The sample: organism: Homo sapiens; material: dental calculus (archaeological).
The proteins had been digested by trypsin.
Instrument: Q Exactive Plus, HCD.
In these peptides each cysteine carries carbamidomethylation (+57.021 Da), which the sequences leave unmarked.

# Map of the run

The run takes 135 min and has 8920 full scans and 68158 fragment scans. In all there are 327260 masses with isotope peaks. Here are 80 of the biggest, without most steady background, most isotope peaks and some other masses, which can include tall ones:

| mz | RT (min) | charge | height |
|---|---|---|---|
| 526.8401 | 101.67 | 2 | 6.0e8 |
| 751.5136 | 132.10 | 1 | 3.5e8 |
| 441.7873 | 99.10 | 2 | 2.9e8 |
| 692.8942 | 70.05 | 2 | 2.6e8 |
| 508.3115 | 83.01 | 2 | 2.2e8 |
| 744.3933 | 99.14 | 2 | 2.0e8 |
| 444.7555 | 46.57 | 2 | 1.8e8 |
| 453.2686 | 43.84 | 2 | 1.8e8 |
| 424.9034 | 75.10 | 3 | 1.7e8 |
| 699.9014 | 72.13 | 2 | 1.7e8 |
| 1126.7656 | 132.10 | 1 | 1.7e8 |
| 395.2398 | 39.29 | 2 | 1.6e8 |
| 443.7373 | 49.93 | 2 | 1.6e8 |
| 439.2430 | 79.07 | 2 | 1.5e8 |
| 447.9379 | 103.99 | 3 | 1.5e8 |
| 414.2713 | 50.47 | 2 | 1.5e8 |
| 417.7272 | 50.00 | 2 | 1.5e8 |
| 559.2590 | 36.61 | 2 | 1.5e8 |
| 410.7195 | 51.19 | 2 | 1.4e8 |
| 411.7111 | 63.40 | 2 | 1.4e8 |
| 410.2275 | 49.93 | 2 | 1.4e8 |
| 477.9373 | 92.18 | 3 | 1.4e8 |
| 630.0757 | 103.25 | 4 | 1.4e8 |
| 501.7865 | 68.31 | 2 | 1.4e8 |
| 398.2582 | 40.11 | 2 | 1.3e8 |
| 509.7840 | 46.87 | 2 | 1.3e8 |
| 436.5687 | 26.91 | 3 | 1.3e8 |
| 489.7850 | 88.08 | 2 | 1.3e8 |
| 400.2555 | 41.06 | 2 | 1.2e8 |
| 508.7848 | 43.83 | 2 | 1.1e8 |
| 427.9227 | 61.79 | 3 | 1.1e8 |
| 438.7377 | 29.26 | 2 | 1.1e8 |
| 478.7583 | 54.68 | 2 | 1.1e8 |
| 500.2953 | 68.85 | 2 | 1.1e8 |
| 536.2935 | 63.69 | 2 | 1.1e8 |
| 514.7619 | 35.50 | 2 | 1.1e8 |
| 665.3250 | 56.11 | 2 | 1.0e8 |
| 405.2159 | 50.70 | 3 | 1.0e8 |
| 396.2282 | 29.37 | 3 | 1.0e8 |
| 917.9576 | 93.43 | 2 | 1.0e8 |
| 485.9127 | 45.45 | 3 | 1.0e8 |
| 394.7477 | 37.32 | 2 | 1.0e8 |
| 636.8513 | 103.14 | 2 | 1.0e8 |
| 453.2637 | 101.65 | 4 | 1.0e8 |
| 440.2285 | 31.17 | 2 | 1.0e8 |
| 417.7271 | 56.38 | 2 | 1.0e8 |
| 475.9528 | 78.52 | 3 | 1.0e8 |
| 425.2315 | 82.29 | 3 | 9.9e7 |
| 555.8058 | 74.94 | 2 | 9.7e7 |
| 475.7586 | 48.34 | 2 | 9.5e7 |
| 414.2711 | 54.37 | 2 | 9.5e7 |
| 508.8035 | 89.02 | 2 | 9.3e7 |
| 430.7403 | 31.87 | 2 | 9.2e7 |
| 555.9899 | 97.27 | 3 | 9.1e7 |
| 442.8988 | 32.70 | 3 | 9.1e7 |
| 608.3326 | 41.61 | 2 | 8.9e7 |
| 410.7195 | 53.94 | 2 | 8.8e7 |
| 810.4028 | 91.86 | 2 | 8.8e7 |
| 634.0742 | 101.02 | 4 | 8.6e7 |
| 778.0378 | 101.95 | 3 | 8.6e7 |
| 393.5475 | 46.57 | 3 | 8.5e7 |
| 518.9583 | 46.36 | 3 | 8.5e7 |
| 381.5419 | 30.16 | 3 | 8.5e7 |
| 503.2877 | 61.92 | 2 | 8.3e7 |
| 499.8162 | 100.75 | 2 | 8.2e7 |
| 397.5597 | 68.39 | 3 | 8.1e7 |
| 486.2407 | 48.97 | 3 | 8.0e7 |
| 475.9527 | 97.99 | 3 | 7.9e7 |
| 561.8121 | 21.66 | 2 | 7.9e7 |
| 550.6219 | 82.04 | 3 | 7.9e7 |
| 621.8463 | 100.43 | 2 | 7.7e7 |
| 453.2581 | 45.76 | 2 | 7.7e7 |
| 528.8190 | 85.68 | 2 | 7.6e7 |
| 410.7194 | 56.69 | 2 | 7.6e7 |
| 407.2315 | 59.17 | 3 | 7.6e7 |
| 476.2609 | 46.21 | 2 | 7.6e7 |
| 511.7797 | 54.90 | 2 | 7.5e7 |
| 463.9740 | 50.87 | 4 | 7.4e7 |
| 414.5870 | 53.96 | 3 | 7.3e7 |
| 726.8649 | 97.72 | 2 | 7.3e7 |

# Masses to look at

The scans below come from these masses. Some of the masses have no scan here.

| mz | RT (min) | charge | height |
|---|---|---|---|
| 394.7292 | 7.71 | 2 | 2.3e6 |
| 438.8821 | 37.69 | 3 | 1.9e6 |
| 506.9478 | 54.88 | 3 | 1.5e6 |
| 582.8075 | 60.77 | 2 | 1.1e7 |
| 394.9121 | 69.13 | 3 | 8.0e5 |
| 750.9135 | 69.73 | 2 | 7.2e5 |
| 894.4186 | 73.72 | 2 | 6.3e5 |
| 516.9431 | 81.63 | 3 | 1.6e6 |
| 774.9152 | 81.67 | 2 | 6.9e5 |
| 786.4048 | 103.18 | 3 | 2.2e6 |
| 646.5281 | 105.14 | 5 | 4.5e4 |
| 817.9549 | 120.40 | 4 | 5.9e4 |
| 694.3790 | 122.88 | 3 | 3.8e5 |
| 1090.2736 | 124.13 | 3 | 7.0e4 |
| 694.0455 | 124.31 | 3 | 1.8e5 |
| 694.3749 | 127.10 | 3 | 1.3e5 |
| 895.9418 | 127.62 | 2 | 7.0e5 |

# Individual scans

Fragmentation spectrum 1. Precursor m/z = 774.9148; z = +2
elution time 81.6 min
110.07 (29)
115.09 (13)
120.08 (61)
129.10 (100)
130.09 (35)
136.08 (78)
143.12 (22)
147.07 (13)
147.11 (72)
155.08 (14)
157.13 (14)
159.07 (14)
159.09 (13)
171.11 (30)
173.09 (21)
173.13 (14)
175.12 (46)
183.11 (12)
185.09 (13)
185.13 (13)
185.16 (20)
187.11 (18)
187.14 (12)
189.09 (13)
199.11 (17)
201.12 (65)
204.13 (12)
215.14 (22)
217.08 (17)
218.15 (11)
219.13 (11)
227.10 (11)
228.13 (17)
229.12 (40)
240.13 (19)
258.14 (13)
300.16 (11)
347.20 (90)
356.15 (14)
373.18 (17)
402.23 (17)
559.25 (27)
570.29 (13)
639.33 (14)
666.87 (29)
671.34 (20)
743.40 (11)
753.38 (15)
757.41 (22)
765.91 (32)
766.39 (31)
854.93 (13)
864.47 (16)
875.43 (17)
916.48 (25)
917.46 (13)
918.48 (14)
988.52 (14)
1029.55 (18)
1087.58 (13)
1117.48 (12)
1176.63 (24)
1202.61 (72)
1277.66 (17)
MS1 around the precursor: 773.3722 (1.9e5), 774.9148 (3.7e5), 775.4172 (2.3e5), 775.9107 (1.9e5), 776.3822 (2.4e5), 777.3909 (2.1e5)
Sequence: SERFINQLVDATR
Estimated probability: 0.90
Close rivals: none in contention
Annotation: y1 at 175.12, y3 at 347.20, y8 at 916.48, y9 at 1029.55, y10 at 1176.63, y11++ at 666.87, b2 at 217.08, b3 at 373.18, b7 at 875.43, b8 at 988.52, b9 at 1087.58, b10 at 1202.61, b3-NH3 at 356.15, a2 at 189.09, p-H2O++ at 765.91, p-NH3++ at 766.39, immonium F at 120.08

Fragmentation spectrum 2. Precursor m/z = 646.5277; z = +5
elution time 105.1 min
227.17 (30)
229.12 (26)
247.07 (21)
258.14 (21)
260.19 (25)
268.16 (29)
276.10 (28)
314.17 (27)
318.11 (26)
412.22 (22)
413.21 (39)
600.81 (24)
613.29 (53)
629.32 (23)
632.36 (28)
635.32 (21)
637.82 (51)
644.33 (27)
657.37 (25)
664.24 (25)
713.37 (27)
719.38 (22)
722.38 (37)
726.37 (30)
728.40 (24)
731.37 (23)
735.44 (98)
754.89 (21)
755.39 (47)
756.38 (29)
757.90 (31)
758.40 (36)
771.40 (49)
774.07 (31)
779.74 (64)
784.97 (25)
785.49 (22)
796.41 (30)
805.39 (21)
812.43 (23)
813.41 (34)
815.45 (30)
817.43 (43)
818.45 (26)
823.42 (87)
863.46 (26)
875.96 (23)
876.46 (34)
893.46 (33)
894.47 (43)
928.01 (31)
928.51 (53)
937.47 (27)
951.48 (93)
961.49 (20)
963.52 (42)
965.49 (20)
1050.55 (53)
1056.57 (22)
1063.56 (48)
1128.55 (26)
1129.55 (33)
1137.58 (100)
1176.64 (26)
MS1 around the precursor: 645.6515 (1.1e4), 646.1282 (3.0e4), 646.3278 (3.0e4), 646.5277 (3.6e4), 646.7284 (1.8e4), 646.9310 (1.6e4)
Sequence: M[Oxidation]GAAAMDLIAEGRPWVPAVHSVGAPLAEHEK as its M+2 isotope
Estimated probability: 0.65
Close rivals: MGAAAM[Oxidation]DLIAEGRPWVPAVHSVGAPLAEHEK as its M+2 isotope 0.35
The site of the modification is ambiguous.
Annotation (first sequence): y3 at 413.21, y5 at 613.29, y6 at 726.37, y7 at 823.42, y7++ at 412.22, y8 at 894.47, y9 at 951.48, y10 at 1050.55, y11 at 1137.58, y12++ at 637.82, y15++ at 771.40, y22+++ at 779.74, y23+++ at 817.43, y25+++ at 893.46, b3 at 276.10, b7 at 664.24, y2-H2O at 258.14, y8-H2O at 876.46, y12-NH3++ at 629.32, y16-NH3++ at 812.43, b22-H2O++ at 1129.55, internal-LI at 227.17, internal-DL at 229.12, internal-MD at 247.07, internal-VPA at 268.16, internal-IAE at 314.17, internal-AMD at 318.11

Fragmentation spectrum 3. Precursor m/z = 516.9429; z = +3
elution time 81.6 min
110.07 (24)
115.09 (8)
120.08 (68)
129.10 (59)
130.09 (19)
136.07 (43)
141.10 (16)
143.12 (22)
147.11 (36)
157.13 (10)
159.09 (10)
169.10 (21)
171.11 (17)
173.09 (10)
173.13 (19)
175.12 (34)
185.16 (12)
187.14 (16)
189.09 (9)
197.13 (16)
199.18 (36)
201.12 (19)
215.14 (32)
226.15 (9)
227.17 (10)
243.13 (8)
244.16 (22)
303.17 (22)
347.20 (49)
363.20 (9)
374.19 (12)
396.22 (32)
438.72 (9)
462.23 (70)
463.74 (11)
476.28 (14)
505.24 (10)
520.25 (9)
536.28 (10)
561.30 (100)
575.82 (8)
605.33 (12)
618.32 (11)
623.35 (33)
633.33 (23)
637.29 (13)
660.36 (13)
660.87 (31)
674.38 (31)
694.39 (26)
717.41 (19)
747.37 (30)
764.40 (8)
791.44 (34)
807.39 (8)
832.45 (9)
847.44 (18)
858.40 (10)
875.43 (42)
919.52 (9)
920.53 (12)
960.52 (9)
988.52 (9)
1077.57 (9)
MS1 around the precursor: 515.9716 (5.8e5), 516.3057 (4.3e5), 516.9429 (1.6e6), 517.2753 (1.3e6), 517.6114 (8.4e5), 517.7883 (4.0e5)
The same neutral mass as scan 1, in a different charge state and at about the same time. The peaks in common include scan 1's b7, b8, y1 and y3.
Sequence: SERFINQLVDATR
Estimated probability: 0.99
Close rivals: none in contention
Annotation: y1 at 175.12, y3 at 347.20, y4 at 462.23, y5 at 561.30, y6 at 674.38, b4 at 520.25, b5 at 633.33, b6 at 747.37, b6++ at 374.19, b7 at 875.43, b8 at 988.52, b7-NH3 at 858.40, a2 at 189.09, a5 at 605.33, a7 at 847.44, a8 at 960.52, immonium F at 120.08

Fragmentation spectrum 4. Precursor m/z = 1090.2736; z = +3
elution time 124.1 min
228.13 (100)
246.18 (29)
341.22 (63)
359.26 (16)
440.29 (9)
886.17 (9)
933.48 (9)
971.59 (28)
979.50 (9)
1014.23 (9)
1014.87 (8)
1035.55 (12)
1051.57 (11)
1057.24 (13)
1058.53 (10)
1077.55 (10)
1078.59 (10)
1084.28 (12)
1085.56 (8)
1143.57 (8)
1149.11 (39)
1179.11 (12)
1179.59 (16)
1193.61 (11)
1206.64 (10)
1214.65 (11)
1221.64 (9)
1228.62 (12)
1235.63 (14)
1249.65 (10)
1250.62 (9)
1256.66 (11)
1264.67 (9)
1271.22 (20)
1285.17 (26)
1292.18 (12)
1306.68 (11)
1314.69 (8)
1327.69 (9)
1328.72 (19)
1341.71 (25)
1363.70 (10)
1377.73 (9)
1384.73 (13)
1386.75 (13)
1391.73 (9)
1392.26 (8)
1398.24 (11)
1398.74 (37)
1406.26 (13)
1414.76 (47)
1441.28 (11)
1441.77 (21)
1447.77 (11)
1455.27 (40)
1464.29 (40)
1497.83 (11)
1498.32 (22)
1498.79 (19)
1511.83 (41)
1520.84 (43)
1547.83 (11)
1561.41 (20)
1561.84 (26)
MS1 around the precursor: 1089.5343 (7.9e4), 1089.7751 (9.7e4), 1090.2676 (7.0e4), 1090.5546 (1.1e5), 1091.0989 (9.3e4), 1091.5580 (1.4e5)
Sequence: VQLVGDDLFVTNVERLGRGIDSGVANALLVK as its M+1 isotope
Estimated probability: 0.90
Close rivals: none in contention
Annotation: y2 at 246.18, y3 at 359.26, y10 at 971.59, y24++ at 1271.22, y25++ at 1328.72, y27++ at 1414.76, y28++ at 1464.29, y29++ at 1520.84, y29+++ at 1014.23, b2 at 228.13, b3 at 341.22, b4 at 440.29, b21++ at 1149.11, b27++ at 1398.74, b28++ at 1455.27, b29++ at 1511.83, y26-NH3++ at 1377.73

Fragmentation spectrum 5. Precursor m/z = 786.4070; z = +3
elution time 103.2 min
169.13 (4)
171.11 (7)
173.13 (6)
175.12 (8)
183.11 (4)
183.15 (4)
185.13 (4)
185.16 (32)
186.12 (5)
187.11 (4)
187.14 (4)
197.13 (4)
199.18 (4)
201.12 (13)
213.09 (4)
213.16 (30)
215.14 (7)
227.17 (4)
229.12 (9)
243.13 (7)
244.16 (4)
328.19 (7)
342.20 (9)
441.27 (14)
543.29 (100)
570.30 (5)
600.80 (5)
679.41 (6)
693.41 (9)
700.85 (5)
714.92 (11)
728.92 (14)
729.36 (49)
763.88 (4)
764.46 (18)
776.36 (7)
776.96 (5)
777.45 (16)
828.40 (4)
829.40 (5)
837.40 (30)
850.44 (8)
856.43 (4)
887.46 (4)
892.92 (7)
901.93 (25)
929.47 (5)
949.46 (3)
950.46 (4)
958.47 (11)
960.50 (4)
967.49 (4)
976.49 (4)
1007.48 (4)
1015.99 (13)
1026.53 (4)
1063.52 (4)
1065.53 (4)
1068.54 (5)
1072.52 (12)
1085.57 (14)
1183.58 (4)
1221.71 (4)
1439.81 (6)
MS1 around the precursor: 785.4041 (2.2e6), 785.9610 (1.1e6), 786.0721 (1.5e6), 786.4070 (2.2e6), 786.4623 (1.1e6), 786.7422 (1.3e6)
Sequence: LVLDIETDGSIDPEEAVRSAAR as its M+1 isotope
Estimated probability: 0.90
Close rivals: none in contention
Annotation: y1 at 175.12, y10 at 1085.57, y10++ at 543.29, y11++ at 600.80, y13++ at 700.85, y14++ at 729.36, y16++ at 837.40, y17++ at 901.93, y18++ at 958.47, y19++ at 1015.99, y20++ at 1072.52, b2 at 213.16, b4 at 441.27, y10-NH3 at 1068.54, y11-NH3 at 1183.58, y16-H2O++ at 828.40, y17-H2O++ at 892.92, y18-H2O++ at 949.46, y19-NH3++ at 1007.48, y20-H2O++ at 1063.52, a2 at 185.16, internal-AV at 171.11, internal-SI-CO at 173.13, internal-SI-H2O at 183.11, internal-SI at 201.12, internal-DP at 213.09, internal-IE-CO at 215.14, internal-LD at 229.12, internal-IE at 243.13, internal-VLD at 328.19, internal-LDI at 342.20

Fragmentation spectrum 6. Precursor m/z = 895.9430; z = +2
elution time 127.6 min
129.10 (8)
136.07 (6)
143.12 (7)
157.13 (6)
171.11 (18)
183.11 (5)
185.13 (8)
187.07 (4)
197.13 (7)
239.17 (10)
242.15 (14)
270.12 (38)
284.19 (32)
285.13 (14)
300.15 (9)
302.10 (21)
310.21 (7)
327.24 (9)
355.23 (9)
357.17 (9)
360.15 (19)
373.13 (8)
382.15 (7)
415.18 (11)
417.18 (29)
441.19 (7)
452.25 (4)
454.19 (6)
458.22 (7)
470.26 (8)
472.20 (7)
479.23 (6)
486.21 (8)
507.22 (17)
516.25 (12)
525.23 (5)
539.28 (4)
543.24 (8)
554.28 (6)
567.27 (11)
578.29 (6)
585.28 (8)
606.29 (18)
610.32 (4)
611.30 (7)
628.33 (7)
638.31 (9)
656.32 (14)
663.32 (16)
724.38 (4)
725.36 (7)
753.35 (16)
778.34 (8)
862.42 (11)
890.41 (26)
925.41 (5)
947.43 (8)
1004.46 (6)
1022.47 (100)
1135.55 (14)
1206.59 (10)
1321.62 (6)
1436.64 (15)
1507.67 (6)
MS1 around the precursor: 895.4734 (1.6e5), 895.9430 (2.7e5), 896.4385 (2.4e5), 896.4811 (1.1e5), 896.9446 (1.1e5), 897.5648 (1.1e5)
Sequence: LGLADDALPFDFVFHGG
Estimated probability: 0.99
Close rivals: none in contention
Annotation: y3 at 270.12, y4 at 417.18, y5 at 516.25, y6 at 663.32, y7 at 778.34, y8 at 925.41, y9 at 1022.47, y10 at 1135.55, y11 at 1206.59, y12 at 1321.62, y13 at 1436.64, y14 at 1507.67, b2 at 171.11, b3 at 284.19, b4 at 355.23, b5 at 470.26, b6 at 585.28, b7 at 656.32, y9-H2O at 1004.46, b5-H2O at 452.25, b6-H2O at 567.27, b7-H2O at 638.31, a2 at 143.12, a4 at 327.24, a7 at 628.33, internal-LA-CO at 157.13, internal-LA at 185.13, internal-AD at 187.07, internal-GLA at 242.15, internal-FH at 285.13, internal-LAD at 300.15, internal-ADD at 302.10, internal-GLAD at 357.17, internal-PFD at 360.15, internal-ADDA at 373.13, internal-LADD at 415.18, internal-PFDF at 507.22, internal-PFDFV at 606.29, internal-PFDFVF at 753.35

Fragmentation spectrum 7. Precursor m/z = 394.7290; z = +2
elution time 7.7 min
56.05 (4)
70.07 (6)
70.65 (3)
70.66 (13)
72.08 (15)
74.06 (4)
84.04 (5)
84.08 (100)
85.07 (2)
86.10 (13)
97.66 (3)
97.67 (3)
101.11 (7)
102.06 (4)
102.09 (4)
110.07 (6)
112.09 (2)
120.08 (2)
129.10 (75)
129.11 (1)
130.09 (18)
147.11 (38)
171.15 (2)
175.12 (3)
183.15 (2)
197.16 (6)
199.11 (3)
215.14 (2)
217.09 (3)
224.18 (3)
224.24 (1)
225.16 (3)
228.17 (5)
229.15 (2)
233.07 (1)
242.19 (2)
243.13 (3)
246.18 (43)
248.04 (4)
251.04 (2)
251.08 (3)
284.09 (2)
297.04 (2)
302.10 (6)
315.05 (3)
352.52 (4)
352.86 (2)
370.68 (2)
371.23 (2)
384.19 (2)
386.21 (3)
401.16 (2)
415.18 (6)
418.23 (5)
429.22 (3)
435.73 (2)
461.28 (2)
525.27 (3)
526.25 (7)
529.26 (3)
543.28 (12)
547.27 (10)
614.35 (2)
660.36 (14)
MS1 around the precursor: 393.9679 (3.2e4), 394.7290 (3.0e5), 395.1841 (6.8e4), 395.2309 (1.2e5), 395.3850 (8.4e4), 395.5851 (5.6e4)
Sequence: KLEGN[Deamidated]VK
Estimated probability: 0.99
Close rivals: none in contention
Annotation: y1 at 147.11, y2 at 246.18, y4 at 418.23, y5 at 547.27, y6 at 660.36, b2 at 242.19, b3 at 371.23, b5 at 543.28, y1-H2O at 129.10, y1-NH3 at 130.09, y2-H2O at 228.17, y2-NH3 at 229.15, y5-H2O at 529.26, b2-H2O at 224.18, b2-NH3 at 225.16, b5-H2O at 525.27, b5-NH3 at 526.25, a1 at 101.11, p-NH3++ at 386.21, internal-EGN[Deamidated]-H2O at 284.09, internal-EGN[Deamidated] at 302.10, internal-EGN[Deamidated]V at 401.16, internal-LEGN[Deamidated] at 415.18, immonium V at 72.08, immonium E-H2O at 84.04, immonium K-NH3 at 84.08, immonium L/I at 86.10, immonium E at 102.06

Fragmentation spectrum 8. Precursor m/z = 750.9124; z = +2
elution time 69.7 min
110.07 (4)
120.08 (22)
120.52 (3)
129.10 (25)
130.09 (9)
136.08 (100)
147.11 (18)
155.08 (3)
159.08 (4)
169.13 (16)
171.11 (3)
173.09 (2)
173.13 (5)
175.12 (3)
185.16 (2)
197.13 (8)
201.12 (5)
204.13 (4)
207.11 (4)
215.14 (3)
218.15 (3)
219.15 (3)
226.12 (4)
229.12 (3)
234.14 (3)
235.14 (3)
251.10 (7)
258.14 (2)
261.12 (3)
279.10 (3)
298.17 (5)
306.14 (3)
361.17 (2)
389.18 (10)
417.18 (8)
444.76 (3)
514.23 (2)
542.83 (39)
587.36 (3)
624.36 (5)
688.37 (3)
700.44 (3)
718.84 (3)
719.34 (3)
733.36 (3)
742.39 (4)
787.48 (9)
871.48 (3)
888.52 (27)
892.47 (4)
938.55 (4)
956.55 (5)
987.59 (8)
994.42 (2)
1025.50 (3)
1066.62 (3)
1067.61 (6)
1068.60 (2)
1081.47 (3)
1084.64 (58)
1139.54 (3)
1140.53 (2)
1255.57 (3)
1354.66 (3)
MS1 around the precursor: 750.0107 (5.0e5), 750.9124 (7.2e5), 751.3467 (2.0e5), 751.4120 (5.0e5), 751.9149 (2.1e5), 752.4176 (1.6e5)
Sequence: [Gln->pyro-Glu]-QAAYPVTSLRQGVK
Estimated probability: 0.99
Close rivals: none in contention
Annotation: y1 at 147.11, y5 at 587.36, y6 at 700.44, y7 at 787.48, y8 at 888.52, y8++ at 444.76, y9 at 987.59, y10 at 1084.64, y10++ at 542.83, y11++ at 624.36, b4 at 417.18, b5 at 514.23, y1-H2O at 129.10, y1-NH3 at 130.09, y10-H2O at 1066.62, y10-NH3 at 1067.61, a2 at 155.08, a3 at 226.12, a4 at 389.18, p-NH3++ at 742.39, internal-PV-CO at 169.13, internal-VT-CO at 173.13, internal-PV at 197.13, internal-VT at 201.12, internal-YP at 261.12, internal-PVT at 298.17, internal-AAY at 306.14, immonium Y at 136.08

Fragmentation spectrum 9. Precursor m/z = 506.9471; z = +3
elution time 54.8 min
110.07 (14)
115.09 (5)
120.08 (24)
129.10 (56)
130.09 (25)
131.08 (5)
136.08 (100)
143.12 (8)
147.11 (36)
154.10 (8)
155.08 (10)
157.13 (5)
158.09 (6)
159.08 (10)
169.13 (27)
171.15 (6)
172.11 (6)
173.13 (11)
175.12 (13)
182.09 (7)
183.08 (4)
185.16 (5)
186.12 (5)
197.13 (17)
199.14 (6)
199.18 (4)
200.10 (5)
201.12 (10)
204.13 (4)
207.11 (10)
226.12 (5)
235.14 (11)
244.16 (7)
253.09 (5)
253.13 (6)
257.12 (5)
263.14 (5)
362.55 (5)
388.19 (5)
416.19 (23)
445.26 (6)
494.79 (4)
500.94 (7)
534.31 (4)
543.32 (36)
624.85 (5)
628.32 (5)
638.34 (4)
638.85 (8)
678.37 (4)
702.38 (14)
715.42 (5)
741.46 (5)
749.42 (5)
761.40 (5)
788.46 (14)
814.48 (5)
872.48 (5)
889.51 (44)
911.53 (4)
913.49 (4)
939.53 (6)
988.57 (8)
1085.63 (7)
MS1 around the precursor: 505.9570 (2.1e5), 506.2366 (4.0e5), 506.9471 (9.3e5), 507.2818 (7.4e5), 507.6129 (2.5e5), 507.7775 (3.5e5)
Sequence: QAAYPVTSLRQ[Deamidated]GVK
Estimated probability: 0.90
Close rivals: none in contention
Annotation: y1 at 147.11, y7 at 788.46, y8 at 889.51, y8++ at 445.26, y9 at 988.57, y9++ at 494.79, y10 at 1085.63, y10++ at 543.32, y11++ at 624.85, b2 at 200.10, y1-H2O at 129.10, y1-NH3 at 130.09, y8-NH3 at 872.48, y10-H2O++ at 534.31, b2-H2O at 182.09, b2-NH3 at 183.08, b3-H2O at 253.13, b4-H2O at 416.19, b12-H2O++ at 628.32, a2 at 172.11, p-H2O+++ at 500.94, internal-PV-CO at 169.13, internal-VT-CO at 173.13, internal-PV at 197.13, internal-VT at 201.12, immonium Y at 136.08

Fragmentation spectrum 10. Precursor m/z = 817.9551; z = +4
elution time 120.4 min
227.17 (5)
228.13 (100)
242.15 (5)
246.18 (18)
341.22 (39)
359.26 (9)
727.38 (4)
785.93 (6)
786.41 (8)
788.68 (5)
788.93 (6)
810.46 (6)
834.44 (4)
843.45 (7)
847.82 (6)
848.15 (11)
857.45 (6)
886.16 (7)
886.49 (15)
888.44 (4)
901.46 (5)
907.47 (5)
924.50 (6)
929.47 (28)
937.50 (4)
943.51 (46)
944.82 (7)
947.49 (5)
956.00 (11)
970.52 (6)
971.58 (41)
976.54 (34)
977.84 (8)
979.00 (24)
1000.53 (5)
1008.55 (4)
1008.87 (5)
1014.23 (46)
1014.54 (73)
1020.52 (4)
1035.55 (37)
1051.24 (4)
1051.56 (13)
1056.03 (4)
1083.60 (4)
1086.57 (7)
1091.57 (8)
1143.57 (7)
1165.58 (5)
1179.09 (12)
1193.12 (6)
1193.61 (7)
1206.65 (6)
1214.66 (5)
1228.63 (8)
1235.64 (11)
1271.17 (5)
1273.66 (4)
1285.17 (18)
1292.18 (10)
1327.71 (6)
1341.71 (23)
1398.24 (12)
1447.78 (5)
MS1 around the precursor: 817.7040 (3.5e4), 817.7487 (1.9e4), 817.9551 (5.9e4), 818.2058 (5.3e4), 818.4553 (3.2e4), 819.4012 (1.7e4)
Sequence: VQLVGDDLFVTN[Deamidated]VERLGRGIDSGVANALLVK
Estimated probability: 0.35
Close rivals: anything else 0.65
Annotation: y2 at 246.18, y3 at 359.26, y10 at 971.58, y23+++ at 810.46, y24+++ at 848.15, y25+++ at 886.49, y29+++ at 1014.54, b2 at 228.13, b3 at 341.22, b10 at 1086.57, b19++ at 1035.55, b22++ at 1193.12, b24++ at 1271.17, b29+++ at 1008.55, y21-NH3++ at 1083.60, y23-NH3++ at 1206.65, internal-LL at 227.17, internal-QL at 242.15

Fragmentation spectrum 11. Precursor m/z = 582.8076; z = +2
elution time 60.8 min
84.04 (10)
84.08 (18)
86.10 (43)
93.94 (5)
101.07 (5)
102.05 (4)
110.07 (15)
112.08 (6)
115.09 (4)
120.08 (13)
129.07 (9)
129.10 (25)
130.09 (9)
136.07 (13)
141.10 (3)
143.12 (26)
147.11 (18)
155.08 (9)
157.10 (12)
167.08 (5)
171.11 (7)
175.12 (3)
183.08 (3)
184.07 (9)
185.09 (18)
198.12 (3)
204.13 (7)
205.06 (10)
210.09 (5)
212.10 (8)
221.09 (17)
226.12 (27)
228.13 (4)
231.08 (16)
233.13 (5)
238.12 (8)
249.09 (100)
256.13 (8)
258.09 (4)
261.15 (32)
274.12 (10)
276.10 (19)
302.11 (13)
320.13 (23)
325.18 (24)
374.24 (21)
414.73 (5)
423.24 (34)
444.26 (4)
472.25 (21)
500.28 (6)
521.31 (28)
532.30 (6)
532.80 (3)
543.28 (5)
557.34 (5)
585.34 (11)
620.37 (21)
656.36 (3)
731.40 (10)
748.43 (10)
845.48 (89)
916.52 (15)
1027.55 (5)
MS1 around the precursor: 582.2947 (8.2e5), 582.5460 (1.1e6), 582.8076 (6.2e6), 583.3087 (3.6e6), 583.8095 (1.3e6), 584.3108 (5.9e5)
Sequence: M[Oxidation]TAPQVFIGGK
Estimated probability: 0.99
Close rivals: none in contention
Annotation: y1 at 147.11, y2 at 204.13, y3 at 261.15, y4 at 374.24, y5 at 521.31, y6 at 620.37, y7 at 748.43, y8 at 845.48, y8++ at 423.24, y9 at 916.52, b2 at 249.09, b3 at 320.13, y1-H2O at 129.10, y1-NH3 at 130.09, y7-NH3 at 731.40, y8-NH3++ at 414.73, y10-H2O++ at 500.28, b2-CH4SO at 185.09, b2-H2O at 231.08, b3-CH4SO at 256.13, b3-H2O at 302.11, a2 at 221.09, internal-IG-CO at 143.12, internal-IG at 171.11, internal-PQ-CO at 198.12, internal-PQ at 226.12, internal-QV at 228.13, internal-PQV at 325.18, internal-PQVF at 472.25, internal-PQVFI at 585.34, immonium Q-NH3 at 84.04, immonium K-NH3 at 84.08, immonium L/I at 86.10, immonium Q at 101.07, immonium F at 120.08

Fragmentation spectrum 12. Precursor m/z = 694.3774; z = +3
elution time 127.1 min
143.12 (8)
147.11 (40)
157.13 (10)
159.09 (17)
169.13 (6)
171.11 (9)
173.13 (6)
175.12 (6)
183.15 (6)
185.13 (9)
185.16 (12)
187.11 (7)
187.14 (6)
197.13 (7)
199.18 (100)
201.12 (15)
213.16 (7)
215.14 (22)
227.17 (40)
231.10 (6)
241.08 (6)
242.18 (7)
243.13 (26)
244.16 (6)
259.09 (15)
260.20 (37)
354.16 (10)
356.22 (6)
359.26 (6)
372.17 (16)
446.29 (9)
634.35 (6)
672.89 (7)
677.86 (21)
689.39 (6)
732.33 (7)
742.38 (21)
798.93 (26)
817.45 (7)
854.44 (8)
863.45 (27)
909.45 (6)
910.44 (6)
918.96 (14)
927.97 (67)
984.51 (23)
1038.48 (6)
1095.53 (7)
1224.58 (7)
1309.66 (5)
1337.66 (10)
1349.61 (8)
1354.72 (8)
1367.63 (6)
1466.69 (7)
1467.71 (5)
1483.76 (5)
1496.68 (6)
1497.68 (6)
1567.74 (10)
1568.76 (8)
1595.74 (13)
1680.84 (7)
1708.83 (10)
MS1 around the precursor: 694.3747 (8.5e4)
Sequence: IIQ[Deamidated]ELESFFRGAGWSVIK
Estimated probability: 0.99
Close rivals: none in contention
Annotation: y1 at 147.11, y2 at 260.20, y3 at 359.26, y4 at 446.29, y6 at 689.39, y8 at 817.45, y11++ at 634.35, y12 at 1354.72, y12++ at 677.86, y13 at 1483.76, y13++ at 742.38, y14++ at 798.93, y15++ at 863.45, y16++ at 927.97, y17++ at 984.51, b2 at 227.17, b3 at 356.22, y2-H2O at 242.18, y4-NH3++ at 215.14, y15-H2O++ at 854.44, y16-H2O++ at 918.96, a2 at 199.18, internal-VI-CO at 185.16, internal-SV at 187.11, internal-VI at 213.16, internal-Q[Deamidated]E-CO at 231.10, internal-Q[Deamidated]E-H2O at 241.08, internal-IQ[Deamidated] at 243.13, internal-Q[Deamidated]E at 259.09, internal-IQ[Deamidated]E-H2O at 354.16, internal-IQ[Deamidated]E at 372.17, immonium W at 159.09

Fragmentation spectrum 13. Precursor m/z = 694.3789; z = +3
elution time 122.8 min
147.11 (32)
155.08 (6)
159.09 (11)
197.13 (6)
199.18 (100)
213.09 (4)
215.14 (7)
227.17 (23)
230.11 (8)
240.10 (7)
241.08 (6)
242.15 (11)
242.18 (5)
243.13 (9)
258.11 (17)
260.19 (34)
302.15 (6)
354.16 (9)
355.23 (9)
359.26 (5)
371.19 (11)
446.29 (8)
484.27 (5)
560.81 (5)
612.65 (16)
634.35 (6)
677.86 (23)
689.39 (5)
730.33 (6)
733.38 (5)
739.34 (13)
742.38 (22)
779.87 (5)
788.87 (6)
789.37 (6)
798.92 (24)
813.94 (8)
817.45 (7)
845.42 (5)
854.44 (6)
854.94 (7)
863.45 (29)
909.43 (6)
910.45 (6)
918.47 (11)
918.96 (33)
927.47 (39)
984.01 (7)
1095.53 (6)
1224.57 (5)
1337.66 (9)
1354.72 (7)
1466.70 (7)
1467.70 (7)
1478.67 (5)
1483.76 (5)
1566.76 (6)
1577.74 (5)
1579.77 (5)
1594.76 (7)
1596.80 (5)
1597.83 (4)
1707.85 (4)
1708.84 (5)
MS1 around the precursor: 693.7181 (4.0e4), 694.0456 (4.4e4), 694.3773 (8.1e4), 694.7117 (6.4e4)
Sequence: IIQELESFFRGAGWSVIK as its M+1 isotope
Estimated probability: 0.99
Close rivals: none in contention
Annotation: y1 at 147.11, y2 at 260.19, y3 at 359.26, y4 at 446.29, y6 at 689.39, y8 at 817.45, y10++ at 560.81, y11++ at 634.35, y12 at 1354.72, y12++ at 677.86, y13 at 1483.76, y13++ at 742.38, y14++ at 798.92, y15++ at 863.45, y16++ at 927.47, y17++ at 984.01, b2 at 227.17, b3 at 355.23, b4 at 484.27, y2-H2O at 242.18, y4-NH3++ at 215.14, y13-H2O++ at 733.38, y15-H2O++ at 854.44, y16-H2O++ at 918.47, y16-NH3++ at 918.96, a2 at 199.18, internal-QE-CO at 230.11, internal-QE-H2O at 240.10, internal-IQ at 242.15, internal-EL at 243.13, internal-QE at 258.11, internal-IQE at 371.19, immonium W at 159.09, y15-H2O++ 13C at 854.94

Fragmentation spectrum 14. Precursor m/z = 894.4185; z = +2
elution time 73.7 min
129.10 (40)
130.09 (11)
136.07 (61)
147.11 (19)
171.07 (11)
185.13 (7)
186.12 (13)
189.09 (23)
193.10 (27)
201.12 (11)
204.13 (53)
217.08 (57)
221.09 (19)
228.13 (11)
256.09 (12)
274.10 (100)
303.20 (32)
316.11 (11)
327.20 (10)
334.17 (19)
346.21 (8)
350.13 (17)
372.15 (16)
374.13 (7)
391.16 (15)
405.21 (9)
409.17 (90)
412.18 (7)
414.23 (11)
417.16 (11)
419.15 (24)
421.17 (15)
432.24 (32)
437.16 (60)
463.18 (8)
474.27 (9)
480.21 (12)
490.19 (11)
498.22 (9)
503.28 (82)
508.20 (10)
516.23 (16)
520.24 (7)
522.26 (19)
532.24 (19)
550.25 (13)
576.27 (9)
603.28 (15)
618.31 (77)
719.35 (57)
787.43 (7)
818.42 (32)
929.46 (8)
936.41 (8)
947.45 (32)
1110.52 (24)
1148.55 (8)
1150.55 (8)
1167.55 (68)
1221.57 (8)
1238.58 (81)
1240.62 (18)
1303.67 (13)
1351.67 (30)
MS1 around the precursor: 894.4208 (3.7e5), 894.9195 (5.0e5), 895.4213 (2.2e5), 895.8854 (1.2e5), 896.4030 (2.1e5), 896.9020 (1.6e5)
Sequence: SEGYIAGYEVTDAEVGK
Estimated probability: 0.99
Close rivals: none in contention
Annotation: y1 at 147.11, y2 at 204.13, y3 at 303.20, y4 at 432.24, y5 at 503.28, y6 at 618.31, y7 at 719.35, y8 at 818.42, y9 at 947.45, y10 at 1110.52, y11 at 1167.55, y12 at 1238.58, y13 at 1351.67, b2 at 217.08, b3 at 274.10, b4 at 437.16, b5 at 550.25, y1-H2O at 129.10, y1-NH3 at 130.09, y2-H2O at 186.12, y4-H2O at 414.23, y9-H2O at 929.46, b3-H2O at 256.09, b4-H2O at 419.15, b5-H2O at 532.24, b6-H2O at 603.28, a2 at 189.09, a4 at 409.17, a5 at 522.26, internal-IA at 185.13, internal-GY-CO at 193.10, internal-VT at 201.12, internal-GY at 221.09, internal-DAE at 316.11, internal-GYI at 334.17, internal-EGY at 350.13, internal-GYIA at 405.21, internal-AGYE at 421.17, immonium Y at 136.07

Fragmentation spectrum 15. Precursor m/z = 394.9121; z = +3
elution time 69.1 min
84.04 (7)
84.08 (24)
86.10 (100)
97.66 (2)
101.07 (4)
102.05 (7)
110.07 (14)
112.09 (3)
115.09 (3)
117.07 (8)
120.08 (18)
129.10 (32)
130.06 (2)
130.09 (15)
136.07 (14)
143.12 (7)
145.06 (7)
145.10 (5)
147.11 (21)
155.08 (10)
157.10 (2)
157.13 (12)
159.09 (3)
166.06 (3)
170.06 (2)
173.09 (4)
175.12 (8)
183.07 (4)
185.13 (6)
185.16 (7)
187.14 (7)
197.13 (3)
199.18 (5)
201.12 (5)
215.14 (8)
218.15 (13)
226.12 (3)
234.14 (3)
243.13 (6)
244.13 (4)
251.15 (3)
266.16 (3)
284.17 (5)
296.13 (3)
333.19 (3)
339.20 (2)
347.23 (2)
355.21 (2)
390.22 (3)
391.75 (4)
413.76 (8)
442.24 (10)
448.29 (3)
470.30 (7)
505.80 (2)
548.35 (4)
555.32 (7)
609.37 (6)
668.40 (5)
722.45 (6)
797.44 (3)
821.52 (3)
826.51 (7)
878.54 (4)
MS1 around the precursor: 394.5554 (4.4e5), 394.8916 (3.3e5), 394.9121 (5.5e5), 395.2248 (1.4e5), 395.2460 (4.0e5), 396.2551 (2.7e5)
Sequence: SGVLPRIIEAK
Estimated probability: 0.90
Close rivals: none in contention
Annotation: y1 at 147.11, y2 at 218.15, y7 at 826.51, y7++ at 413.76, y8++ at 470.30, y10++ at 548.35, b2 at 145.06, b3 at 244.13, y1-H2O at 129.10, y1-NH3 at 130.09, y2-NH3 at 201.12, b3-H2O at 226.12, b4-H2O at 339.20, a2 at 117.07, internal-PRIIE at 609.37, immonium E-H2O at 84.04, immonium K-NH3 at 84.08, immonium L/I at 86.10, immonium E at 102.05, immonium R-NH3 at 112.09
Probably co-isolated: EAALELLSAHK, charge 3, m/z 394.56; its peaks: y2 at 284.17, y3 at 355.21, y4 at 442.24, y5 at 555.32, y6 at 668.40, y7 at 797.44

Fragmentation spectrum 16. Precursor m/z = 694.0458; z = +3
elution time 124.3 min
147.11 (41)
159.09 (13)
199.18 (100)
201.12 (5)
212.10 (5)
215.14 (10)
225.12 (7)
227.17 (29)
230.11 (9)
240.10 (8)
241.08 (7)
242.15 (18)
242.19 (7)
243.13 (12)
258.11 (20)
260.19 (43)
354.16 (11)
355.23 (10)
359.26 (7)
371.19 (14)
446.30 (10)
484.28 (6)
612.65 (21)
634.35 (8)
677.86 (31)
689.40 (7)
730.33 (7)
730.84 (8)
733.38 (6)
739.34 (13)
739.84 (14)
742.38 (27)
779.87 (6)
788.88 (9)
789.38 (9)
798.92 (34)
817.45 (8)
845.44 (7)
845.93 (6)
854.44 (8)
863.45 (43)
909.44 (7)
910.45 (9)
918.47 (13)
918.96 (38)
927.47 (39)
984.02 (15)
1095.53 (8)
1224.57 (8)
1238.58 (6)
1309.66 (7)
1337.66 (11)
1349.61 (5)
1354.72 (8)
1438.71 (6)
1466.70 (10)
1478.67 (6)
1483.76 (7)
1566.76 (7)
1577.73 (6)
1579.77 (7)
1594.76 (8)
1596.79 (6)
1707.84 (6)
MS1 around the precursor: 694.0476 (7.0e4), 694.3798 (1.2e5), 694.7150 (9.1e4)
Against scan 12, this peptide measures about 0.99 Da lighter. The peaks in common include scan 12's y8, y11++, y12, y12++, y13, y13++, y14++ and y15++. Moved by the same mass, divided by the ion's charge: that scan's b3 to 355.23, y16++ to 927.47, y17++ to 984.02.
Sequence: IIQELESFFRGAGWSVIK
Estimated probability: 0.99
Close rivals: none in contention
Annotation: y1 at 147.11, y2 at 260.19, y3 at 359.26, y4 at 446.30, y6 at 689.40, y8 at 817.45, y11++ at 634.35, y12 at 1354.72, y12++ at 677.86, y13 at 1483.76, y13++ at 742.38, y14++ at 798.92, y15++ at 863.45, y16++ at 927.47, y17++ at 984.02, b2 at 227.17, b3 at 355.23, b4 at 484.28, y2-H2O at 242.19, y4-NH3++ at 215.14, y13-H2O++ at 733.38, y15-H2O++ at 854.44, y16-H2O++ at 918.47, y16-NH3++ at 918.96, a2 at 199.18, internal-EL-H2O at 225.12, internal-QE-CO at 230.11, internal-QE-H2O at 240.10, internal-IQ at 242.15, internal-EL at 243.13, internal-QE at 258.11, internal-IQE at 371.19, immonium W at 159.09

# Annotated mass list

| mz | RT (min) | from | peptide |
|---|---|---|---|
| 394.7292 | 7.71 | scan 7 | KLEGN[Deamidated]VK |
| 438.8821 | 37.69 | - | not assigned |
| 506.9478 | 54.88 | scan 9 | QAAYPVTSLRQ[Deamidated]GVK |
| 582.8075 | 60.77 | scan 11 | M[Oxidation]TAPQVFIGGK |
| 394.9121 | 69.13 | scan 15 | SGVLPRIIEAK |
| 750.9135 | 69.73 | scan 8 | [Gln->pyro-Glu]-QAAYPVTSLRQGVK |
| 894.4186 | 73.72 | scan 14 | SEGYIAGYEVTDAEVGK |
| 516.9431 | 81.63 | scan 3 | SERFINQLVDATR |
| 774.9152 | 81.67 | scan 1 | SERFINQLVDATR |
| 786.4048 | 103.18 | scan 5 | LVLDIETDGSIDPEEAVRSAAR as its M+1 isotope |
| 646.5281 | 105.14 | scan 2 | M[Oxidation]GAAAMDLIAEGRPWVPAVHSVGAPLAEHEK as its M+2 isotope (site uncertain) |
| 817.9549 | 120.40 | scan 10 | VQLVGDDLFVTN[Deamidated]VERLGRGIDSGVANALLVK (only a guess) |
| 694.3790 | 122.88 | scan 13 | IIQELESFFRGAGWSVIK as its M+1 isotope |
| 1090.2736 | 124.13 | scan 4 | VQLVGDDLFVTNVERLGRGIDSGVANALLVK as its M+1 isotope |
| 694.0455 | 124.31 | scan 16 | IIQELESFFRGAGWSVIK |
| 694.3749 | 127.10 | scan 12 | IIQ[Deamidated]ELESFFRGAGWSVIK |
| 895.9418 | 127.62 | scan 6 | LGLADDALPFDFVFHGG |